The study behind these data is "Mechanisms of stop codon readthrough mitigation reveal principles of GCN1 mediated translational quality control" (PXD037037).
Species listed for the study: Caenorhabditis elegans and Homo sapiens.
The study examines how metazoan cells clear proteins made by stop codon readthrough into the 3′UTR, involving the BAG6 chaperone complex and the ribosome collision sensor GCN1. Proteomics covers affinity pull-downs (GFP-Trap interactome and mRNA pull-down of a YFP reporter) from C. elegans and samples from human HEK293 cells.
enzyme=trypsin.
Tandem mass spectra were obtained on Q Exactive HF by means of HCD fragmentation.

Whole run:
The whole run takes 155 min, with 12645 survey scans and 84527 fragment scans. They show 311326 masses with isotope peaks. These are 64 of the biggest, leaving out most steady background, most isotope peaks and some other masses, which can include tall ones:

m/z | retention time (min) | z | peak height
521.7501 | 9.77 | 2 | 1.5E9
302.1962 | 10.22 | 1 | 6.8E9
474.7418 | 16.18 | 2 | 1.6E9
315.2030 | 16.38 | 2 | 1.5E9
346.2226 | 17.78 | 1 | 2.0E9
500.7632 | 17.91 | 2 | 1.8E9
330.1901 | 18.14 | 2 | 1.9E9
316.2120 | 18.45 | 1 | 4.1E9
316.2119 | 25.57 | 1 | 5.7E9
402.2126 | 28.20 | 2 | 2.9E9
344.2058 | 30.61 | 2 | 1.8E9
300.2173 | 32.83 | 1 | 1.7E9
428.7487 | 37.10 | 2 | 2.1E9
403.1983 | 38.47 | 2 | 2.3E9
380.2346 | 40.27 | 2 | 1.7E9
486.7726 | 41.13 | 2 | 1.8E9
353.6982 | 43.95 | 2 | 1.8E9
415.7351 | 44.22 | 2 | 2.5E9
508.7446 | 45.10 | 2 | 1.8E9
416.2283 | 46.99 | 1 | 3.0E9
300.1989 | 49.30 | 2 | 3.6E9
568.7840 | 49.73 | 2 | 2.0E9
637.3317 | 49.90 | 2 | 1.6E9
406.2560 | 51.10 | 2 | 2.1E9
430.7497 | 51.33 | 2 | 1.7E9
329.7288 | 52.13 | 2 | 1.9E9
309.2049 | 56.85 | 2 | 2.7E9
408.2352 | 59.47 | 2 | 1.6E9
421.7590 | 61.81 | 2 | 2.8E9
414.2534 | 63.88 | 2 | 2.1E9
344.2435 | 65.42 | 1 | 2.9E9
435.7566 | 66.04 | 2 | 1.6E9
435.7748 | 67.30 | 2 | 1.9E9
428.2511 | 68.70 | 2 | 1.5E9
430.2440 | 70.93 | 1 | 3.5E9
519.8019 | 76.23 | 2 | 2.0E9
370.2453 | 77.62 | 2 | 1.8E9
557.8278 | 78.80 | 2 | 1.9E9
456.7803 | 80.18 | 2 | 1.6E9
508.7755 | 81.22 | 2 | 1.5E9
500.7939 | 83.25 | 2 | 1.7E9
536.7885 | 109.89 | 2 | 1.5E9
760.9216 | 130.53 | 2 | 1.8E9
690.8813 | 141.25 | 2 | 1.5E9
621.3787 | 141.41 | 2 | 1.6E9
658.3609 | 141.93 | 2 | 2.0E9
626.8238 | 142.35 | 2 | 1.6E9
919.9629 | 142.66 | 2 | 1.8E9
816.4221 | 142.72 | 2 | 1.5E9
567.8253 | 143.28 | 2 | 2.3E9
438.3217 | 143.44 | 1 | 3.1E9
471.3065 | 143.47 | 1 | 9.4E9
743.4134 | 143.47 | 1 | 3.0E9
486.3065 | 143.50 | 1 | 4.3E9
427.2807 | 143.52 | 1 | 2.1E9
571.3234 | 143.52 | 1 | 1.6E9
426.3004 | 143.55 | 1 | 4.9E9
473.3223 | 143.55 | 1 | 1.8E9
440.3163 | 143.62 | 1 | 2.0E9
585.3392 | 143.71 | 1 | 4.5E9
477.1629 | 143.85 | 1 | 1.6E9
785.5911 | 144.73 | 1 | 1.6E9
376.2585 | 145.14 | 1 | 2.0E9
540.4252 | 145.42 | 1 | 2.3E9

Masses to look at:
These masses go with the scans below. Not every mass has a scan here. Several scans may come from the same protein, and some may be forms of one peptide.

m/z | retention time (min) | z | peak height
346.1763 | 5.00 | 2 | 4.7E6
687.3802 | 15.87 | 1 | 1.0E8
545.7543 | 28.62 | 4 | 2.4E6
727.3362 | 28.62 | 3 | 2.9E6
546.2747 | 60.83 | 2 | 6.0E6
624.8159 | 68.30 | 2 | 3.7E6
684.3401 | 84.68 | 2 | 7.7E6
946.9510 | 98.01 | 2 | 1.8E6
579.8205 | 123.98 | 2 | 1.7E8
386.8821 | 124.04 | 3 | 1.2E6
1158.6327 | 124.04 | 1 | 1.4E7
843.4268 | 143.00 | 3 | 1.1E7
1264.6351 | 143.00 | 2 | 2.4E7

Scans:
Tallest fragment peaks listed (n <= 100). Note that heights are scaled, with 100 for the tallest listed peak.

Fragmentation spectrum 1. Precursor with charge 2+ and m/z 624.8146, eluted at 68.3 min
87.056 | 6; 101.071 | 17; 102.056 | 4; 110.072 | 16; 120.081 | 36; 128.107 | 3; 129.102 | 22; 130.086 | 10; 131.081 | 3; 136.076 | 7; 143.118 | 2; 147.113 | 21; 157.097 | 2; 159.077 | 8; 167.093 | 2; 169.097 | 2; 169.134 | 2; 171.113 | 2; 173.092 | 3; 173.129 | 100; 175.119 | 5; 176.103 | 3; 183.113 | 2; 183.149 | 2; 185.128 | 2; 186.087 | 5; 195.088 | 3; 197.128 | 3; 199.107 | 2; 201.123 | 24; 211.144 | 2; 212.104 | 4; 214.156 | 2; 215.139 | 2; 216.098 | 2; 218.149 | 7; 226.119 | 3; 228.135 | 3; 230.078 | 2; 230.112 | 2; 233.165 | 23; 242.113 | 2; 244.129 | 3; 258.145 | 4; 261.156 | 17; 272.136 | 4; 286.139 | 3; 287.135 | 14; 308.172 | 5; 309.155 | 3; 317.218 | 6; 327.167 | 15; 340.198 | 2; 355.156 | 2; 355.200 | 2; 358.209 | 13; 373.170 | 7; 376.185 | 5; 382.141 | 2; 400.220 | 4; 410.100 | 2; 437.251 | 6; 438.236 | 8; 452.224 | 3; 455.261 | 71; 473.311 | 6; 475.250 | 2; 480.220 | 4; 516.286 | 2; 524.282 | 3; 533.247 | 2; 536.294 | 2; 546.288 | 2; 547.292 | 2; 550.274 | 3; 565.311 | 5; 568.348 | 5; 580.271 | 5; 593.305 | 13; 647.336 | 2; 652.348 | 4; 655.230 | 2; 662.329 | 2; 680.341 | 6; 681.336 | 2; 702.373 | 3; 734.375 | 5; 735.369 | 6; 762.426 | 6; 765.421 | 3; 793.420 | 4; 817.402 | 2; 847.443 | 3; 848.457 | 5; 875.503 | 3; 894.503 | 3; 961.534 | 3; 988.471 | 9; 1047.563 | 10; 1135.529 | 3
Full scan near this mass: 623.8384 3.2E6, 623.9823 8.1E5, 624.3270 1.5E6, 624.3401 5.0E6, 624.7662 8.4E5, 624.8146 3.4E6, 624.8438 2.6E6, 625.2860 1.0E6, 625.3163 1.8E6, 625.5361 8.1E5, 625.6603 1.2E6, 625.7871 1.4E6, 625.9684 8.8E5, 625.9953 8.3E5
Fragment annotation:
Imm-F 120.081
y2-NH3 201.123
a2 233.165
y1-H2O 129.102
y1 147.113
b2 261.156
y1-NH3 130.086
y10 988.471
y2 218.149
y3 317.218
y5 473.311
Imm-N 87.056
y7 702.373
y11 1135.529
y8 817.402
Sequence: LFGNDNDGVVAK (secure, 99%)
Protein: Nucleoporin Nup54 alpha-helical domain-containing protein (npp-1, Q9U3B9)
Probably mixed in: SIGDIGHLPPNK (2+), giving b3 258.145, y3 358.209, b4 373.170, y4 455.261, y5 568.348, y7 762.426, b8 793.420, y8 875.503

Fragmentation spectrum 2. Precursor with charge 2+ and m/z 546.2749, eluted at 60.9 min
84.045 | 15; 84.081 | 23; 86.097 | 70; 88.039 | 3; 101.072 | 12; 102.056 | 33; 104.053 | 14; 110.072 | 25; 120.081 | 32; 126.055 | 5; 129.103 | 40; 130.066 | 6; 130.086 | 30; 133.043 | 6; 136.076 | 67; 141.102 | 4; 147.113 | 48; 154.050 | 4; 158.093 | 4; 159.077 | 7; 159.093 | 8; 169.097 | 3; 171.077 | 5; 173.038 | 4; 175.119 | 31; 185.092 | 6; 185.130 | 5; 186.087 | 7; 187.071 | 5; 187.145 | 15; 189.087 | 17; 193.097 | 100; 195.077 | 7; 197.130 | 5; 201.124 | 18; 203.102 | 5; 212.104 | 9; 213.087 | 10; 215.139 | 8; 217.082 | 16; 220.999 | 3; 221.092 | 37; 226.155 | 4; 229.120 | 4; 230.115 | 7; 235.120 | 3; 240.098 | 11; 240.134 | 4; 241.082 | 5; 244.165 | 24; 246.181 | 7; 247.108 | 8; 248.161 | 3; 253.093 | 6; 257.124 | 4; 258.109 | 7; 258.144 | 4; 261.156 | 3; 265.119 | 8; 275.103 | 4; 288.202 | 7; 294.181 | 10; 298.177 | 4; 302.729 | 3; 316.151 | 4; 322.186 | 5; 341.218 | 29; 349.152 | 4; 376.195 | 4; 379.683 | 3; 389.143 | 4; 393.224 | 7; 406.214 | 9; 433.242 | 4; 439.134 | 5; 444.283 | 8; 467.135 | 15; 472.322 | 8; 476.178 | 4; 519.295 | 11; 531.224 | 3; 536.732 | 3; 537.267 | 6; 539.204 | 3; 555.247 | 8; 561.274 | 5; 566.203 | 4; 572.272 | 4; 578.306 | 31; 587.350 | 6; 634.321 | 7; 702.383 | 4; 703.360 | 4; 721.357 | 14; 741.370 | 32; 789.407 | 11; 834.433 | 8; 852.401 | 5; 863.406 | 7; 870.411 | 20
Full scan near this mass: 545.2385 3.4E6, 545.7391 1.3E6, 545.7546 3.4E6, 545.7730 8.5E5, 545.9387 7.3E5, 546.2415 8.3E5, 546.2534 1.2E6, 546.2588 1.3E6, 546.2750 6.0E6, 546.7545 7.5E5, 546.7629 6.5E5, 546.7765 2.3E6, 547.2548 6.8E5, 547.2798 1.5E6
Fragment annotation:
Imm-L/I 86.097
y1 147.113
y1-H2O 129.103
Imm-E 102.056
y1-NH3 130.086
Imm-K-NH3 84.081
Imm-E-H2O 84.045
y6 721.357
a1 101.072
y4 519.295
b2-H2O 240.098
y3 406.214
y7 834.433
b5-H2O 555.247
a2 230.115
b2 258.109
y5 634.321
y2 246.181
Imm-C(cam) 133.043
p-H2O++ 537.267
b2-NH3 241.082
internal ISD 316.151
internal SDLC(+57.02) 476.178
Imm-D 88.039
Sequence: QEISDLC(+57.02)VK (secure, 99%)
Protein: Globin-like protein (glb-1, P30627)
Probably mixed in: GYEYGQAFR (2+), giving y1 175.119, b2 221.092, y2 322.186, y3 393.224, y5 578.306, y6 741.370, y7 870.411

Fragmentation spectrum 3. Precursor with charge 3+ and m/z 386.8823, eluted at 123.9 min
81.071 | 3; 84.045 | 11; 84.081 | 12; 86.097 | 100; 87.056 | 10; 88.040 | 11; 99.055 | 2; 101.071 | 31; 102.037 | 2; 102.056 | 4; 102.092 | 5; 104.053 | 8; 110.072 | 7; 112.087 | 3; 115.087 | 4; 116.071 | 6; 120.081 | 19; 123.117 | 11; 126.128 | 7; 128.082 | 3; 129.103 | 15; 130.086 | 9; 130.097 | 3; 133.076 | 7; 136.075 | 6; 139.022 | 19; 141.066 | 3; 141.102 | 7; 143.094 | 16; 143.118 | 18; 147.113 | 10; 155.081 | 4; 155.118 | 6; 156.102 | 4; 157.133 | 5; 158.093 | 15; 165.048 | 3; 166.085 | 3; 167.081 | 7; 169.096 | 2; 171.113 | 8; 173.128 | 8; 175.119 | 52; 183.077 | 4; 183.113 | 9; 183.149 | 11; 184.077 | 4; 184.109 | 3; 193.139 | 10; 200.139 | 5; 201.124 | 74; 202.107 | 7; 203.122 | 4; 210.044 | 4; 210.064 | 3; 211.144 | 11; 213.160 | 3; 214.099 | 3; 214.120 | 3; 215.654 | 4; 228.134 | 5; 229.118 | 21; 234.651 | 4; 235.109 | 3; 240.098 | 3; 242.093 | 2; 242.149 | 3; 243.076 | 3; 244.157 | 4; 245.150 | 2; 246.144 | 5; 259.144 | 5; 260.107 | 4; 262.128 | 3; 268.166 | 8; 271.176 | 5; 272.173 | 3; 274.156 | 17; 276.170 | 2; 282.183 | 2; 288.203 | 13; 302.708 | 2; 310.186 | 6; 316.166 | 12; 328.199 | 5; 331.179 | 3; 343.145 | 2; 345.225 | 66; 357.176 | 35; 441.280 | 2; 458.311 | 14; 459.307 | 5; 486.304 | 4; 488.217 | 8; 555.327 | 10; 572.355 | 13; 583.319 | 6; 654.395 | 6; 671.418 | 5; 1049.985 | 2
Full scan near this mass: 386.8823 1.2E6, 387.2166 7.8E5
Fragment annotation:
Imm-L/I 86.097
a2 201.124
y3 345.225
y1 175.119
b3 357.176
Imm-Q 101.071
b2 229.118
internal IG-CO 143.118
y1-NH3 158.093
y4 458.311
y2 288.203
y5 572.355
Imm-Q-NH3 84.045
a1 88.040
y5-NH3 555.327
Imm-N 87.056
internal IG 171.113
Imm-M 104.053
b4 488.217
y6-NH3 654.395
y3-NH3 328.199
y2-NH3 271.176
internal NI 228.134
y6 671.418
internal NI-CO 200.139
internal QM 260.107
internal VN 214.120
Imm-R-NH3 112.087
internal LQ 242.149
y4-NH3 441.280
Sequence: DLQMVNIGLR (secure, 99%)
Protein: Mitochondrial prohibitin complex protein 2 (phb-2, P50093)

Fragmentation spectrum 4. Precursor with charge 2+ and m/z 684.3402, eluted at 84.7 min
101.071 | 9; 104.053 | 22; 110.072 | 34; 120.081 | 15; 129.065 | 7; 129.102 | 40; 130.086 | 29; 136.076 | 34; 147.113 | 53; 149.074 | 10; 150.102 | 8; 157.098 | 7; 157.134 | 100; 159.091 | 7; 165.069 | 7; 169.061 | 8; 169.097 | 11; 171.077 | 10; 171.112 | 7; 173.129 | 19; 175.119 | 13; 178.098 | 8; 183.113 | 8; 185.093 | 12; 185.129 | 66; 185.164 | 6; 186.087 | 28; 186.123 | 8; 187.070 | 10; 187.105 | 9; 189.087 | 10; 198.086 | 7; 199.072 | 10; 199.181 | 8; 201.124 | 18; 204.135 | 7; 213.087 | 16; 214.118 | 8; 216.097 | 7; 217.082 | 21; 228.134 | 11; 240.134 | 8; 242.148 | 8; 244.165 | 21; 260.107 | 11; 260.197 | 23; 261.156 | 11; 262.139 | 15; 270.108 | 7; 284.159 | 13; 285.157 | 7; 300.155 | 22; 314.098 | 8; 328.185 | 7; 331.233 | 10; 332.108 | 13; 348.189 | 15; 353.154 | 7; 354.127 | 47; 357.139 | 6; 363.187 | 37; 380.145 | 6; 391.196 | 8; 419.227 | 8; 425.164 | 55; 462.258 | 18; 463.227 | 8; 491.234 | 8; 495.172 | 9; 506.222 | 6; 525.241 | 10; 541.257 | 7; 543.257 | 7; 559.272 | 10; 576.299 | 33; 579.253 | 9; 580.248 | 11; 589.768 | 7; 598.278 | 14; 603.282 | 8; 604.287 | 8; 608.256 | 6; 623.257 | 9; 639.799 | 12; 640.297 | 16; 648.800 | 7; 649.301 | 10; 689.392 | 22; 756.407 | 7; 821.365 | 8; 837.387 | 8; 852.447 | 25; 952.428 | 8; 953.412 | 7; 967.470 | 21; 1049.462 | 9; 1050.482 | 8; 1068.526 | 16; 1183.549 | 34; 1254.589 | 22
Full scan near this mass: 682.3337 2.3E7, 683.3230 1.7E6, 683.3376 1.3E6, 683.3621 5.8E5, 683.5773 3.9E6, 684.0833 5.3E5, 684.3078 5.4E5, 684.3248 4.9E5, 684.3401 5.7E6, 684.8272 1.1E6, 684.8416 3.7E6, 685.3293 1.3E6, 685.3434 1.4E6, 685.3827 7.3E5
Fragment annotation:
a2 157.134
b2 185.129
y1 147.113
y1-H2O 129.102
y3 363.187
Imm-Y 136.076
y10 1183.549
y5 576.299
y1-NH3 130.086
y7 852.447
y6 689.392
b3 300.155
y11 1254.589
y8 967.470
y4 462.258
y9 1068.526
y2 262.139
internal DTD 332.108
y5-NH3 559.272
internal DTDY 495.172
internal DTD-H2O 314.098
internal YLN 391.196
internal TDY 380.145
internal DYLN 506.222
Sequence: IADTDYLNVTDK (secure, 99%)
Protein: Mitochondrial prohibitin complex protein 2 (phb-2, P50093)

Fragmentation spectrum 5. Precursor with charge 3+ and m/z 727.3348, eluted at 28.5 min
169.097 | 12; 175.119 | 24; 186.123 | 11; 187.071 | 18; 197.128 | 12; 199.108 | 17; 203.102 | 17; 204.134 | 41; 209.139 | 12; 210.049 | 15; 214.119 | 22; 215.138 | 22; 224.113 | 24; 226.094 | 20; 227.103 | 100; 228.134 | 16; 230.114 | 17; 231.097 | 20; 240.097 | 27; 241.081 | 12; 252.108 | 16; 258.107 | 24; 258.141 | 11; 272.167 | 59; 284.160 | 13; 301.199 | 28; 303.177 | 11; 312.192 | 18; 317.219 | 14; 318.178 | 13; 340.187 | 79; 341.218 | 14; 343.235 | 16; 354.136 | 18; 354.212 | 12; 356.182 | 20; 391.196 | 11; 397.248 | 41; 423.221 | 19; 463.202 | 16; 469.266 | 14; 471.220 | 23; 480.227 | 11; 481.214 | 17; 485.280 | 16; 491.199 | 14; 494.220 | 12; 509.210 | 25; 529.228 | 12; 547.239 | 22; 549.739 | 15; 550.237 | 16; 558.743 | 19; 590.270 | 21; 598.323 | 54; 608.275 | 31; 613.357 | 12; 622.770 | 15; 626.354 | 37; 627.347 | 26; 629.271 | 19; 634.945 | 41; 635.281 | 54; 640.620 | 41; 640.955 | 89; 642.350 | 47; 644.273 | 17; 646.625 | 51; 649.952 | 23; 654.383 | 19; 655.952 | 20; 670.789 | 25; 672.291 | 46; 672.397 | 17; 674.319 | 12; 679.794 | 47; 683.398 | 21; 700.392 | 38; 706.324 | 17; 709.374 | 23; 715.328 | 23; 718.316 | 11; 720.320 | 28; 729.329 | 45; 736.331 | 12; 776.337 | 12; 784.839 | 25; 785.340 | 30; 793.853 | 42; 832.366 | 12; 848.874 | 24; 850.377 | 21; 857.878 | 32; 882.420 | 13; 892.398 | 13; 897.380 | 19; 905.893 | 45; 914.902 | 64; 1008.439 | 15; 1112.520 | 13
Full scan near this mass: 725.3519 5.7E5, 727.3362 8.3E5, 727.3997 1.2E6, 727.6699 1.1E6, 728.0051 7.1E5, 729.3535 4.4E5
Fragment annotation:
b15++ 914.902
b11++ 679.794
b12++ 729.329
b15-H2O++ 905.893
b13++ 793.853
b14++ 857.878
b5 608.275
b13-NH3++ 785.340
b12-H2O++ 720.320
b2-H2O 240.097
b11-H2O++ 670.789
b13-H2O++ 784.839
b4 509.210
b2 258.107
b14-H2O++ 848.874
internal EQNV 471.220
y2 215.138
b5-H2O 590.270
b7 850.377
b9++ 558.743
b3-H2O 354.136
a4 481.214
a2 230.114
b9-H2O++ isotope 550.237
b9-H2O++ 549.739
b10++ 622.770
b4-H2O 491.199
b2-NH3 241.081
b6 736.331
b8++ 494.220
b7-H2O 832.366
y2-H2O 197.128
Sequence: EQNHVQNHEQNVEQNHVP (secure, 99%)
Protein: Transmembrane protein (CELE_F21D9.2, Q9U3I2)

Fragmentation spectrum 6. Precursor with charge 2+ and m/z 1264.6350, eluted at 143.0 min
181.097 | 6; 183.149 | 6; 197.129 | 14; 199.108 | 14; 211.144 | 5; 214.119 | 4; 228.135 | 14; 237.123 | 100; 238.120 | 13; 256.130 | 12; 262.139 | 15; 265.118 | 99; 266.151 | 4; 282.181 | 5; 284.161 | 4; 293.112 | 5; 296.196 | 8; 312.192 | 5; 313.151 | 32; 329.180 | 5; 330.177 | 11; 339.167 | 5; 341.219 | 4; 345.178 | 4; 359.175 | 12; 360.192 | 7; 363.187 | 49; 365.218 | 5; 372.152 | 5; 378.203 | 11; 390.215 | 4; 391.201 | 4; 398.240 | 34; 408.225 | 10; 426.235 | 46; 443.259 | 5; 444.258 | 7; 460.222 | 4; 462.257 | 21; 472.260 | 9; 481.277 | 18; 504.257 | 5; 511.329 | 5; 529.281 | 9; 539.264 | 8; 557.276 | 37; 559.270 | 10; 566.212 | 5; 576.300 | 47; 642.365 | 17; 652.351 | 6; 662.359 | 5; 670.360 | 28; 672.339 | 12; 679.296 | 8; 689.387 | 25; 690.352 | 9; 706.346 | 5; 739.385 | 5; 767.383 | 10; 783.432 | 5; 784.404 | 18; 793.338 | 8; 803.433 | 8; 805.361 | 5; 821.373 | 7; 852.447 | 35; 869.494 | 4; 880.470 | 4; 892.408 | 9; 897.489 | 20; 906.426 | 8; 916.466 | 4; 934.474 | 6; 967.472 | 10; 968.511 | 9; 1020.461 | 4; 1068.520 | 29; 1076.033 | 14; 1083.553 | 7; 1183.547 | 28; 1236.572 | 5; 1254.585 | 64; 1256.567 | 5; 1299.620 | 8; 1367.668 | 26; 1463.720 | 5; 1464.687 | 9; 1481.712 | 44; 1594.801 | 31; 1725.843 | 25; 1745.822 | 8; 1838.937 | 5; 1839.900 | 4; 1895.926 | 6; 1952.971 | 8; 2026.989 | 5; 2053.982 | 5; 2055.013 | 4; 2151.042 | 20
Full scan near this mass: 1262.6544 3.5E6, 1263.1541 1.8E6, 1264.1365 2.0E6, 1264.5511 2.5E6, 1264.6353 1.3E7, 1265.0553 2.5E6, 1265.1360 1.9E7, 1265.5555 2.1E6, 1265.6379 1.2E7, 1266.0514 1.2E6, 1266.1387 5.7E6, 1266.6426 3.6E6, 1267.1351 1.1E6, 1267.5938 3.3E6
Relative to scan 4, this peptide measures about 1160.59 Da heavier. The peaks in common include that scan's y3, y4, y6, y7, y8, y9, y10 and y11.
Fragment annotation:
a2 237.123
b2 265.118
y11 1254.585
y3 363.187
b5 576.300
internal PTGGL 426.235
y13 1481.712
internal PTGGLM 557.276
y7 852.447
internal PTGG 313.151
y14 1594.801
y9 1068.520
y10 1183.547
y12 1367.668
y15 1725.843
y6 689.387
y4 462.257
y20 2151.042
y2 262.139
y20++ 1076.033
internal LN 228.135
internal PT 199.108
internal PTG-H2O 238.120
internal PTG 256.130
b7-H2O 672.339
internal MLN 359.175
b3 378.203
y8 967.472
y5-NH3 559.270
b7 690.352
y13-NH3 1464.687
internal LMLN 472.260
b18 1952.971
b8 803.433
b3-H2O 360.192
internal PT-H2O 181.097
y17 1895.926
b9 934.474
internal LP-CO 183.149
y11-H2O 1236.572
internal TGGL 329.180
internal LP 211.144
internal LPT 312.192
y19 2053.982
y16 1838.937
y13-H2O 1463.720
y3-H2O 345.178
internal NV 214.119
b17 1839.900
internal LNI 341.219
b9-H2O 916.466
Sequence: TYLPTGGLMLNIADTDYLNVTDK (secure, 99%)
Protein: Mitochondrial prohibitin complex protein 2 (phb-2, P50093)

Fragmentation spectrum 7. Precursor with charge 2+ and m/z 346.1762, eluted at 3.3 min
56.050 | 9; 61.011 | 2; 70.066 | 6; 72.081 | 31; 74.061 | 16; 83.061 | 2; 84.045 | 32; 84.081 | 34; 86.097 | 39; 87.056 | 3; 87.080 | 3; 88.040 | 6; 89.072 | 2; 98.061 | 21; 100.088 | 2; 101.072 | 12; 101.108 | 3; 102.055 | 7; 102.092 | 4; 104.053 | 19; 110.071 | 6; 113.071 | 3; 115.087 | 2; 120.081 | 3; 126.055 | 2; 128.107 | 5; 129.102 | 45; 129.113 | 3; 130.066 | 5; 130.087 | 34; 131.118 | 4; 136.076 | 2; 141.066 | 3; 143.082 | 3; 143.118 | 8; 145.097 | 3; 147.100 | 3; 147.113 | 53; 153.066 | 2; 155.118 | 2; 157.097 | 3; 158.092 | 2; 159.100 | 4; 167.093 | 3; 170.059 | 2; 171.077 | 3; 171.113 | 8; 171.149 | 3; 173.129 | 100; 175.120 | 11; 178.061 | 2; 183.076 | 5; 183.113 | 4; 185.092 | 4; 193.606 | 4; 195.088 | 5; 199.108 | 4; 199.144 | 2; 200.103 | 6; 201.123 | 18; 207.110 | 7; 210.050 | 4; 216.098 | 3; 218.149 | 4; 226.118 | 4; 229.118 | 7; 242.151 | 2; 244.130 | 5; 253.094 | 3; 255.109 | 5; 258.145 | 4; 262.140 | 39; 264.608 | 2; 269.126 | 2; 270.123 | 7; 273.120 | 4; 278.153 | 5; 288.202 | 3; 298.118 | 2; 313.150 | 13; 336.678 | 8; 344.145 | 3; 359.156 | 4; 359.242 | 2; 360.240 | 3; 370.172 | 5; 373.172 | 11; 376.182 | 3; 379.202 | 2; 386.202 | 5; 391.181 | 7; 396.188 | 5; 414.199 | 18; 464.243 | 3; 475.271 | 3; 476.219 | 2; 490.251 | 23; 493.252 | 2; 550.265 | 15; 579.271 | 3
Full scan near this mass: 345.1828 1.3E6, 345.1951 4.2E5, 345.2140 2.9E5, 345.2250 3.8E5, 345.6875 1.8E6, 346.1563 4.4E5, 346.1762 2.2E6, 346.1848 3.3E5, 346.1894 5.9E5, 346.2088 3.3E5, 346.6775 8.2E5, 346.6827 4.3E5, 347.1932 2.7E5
Fragment annotation: no ion series assigned
Sequence: unidentified

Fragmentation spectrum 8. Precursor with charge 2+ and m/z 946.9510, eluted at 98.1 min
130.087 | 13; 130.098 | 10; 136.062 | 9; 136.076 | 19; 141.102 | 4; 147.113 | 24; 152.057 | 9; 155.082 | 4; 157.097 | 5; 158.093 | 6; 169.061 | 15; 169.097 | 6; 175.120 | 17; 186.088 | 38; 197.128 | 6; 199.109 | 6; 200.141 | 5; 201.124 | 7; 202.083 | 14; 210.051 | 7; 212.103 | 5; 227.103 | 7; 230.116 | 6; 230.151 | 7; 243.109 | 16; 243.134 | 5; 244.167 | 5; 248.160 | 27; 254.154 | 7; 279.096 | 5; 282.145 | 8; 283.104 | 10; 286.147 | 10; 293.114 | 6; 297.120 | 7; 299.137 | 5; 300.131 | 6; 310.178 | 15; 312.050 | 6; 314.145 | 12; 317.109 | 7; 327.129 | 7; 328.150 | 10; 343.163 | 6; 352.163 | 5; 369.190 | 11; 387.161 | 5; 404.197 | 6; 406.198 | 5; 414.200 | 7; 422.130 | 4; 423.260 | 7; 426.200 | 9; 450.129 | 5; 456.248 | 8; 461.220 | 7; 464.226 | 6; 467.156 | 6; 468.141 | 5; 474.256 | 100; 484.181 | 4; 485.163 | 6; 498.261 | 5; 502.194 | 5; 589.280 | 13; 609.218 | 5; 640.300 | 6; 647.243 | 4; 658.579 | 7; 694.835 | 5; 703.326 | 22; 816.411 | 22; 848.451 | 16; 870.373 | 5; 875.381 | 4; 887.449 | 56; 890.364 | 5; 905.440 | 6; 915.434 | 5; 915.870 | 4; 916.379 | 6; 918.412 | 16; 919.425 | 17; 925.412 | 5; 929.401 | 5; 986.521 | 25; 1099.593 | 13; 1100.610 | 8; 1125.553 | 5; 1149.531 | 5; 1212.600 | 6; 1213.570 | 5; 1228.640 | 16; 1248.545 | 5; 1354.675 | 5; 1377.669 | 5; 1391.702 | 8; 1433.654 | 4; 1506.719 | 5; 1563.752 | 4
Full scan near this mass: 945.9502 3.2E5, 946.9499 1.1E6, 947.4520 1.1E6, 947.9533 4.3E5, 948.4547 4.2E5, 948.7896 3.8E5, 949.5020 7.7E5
Fragment annotation:
y4 474.256
y8 887.449
b2 186.088
y2 248.160
y9 986.521
y1 147.113
y6 703.326
y7 816.411
Imm-Y 136.076
internal QN 243.109
y11 1228.640
b2-NH3 169.061
internal NS 202.083
y10 1099.593
y1-NH3 130.087
y5 589.280
internal PET 328.150
b3-NH3 283.104
y4-H2O 456.248
y12 1391.702
y2-H2O 230.151
internal PE 227.103
internal NSD 317.109
internal AIND 414.200
internal NDP 327.129
internal IND 343.163
b3 300.131
a2 158.093
internal YE 293.114
b5-NH3 485.163
internal PE-CO 199.109
internal YEL 406.198
b4 387.161
b8-NH3 890.364
y13 1506.719
internal DY 279.096
b5 502.194
internal EL 243.134
b5-H2O 484.181
b6-H2O 647.243
Sequence: GQNSDYELVAINDPETK (secure, 99%)
Protein: C-type LECtin (hrg-11.3, G5ECR0)

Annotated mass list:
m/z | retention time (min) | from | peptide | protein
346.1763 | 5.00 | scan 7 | no label | -
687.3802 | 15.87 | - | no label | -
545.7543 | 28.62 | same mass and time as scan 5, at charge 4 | EQNHVQNHEQNVEQNHVP | Transmembrane protein (Q9U3I2)
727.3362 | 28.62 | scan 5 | EQNHVQNHEQNVEQNHVP | Transmembrane protein (Q9U3I2)
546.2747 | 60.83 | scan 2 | QEISDLC(+57.02)VK | glb-1
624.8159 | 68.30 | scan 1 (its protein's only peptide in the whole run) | LFGNDNDGVVAK | npp-1 (rests on one peptide)
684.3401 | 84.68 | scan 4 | IADTDYLNVTDK | phb-2
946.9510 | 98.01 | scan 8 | GQNSDYELVAINDPETK | hrg-11.3
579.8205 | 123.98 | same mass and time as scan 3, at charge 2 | DLQMVNIGLR | phb-2
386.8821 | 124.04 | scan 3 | DLQMVNIGLR | phb-2
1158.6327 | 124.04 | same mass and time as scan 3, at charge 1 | DLQMVNIGLR | phb-2
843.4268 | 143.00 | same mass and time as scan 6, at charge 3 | TYLPTGGLMLNIADTDYLNVTDK | phb-2
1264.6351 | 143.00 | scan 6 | TYLPTGGLMLNIADTDYLNVTDK | phb-2

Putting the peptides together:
- Scans 3, 4 and 6: 3 peptides of Mitochondrial prohibitin complex protein 2 (phb-2, P50093). These scans cover residues 97-106 and 270-292 of its 294 residues.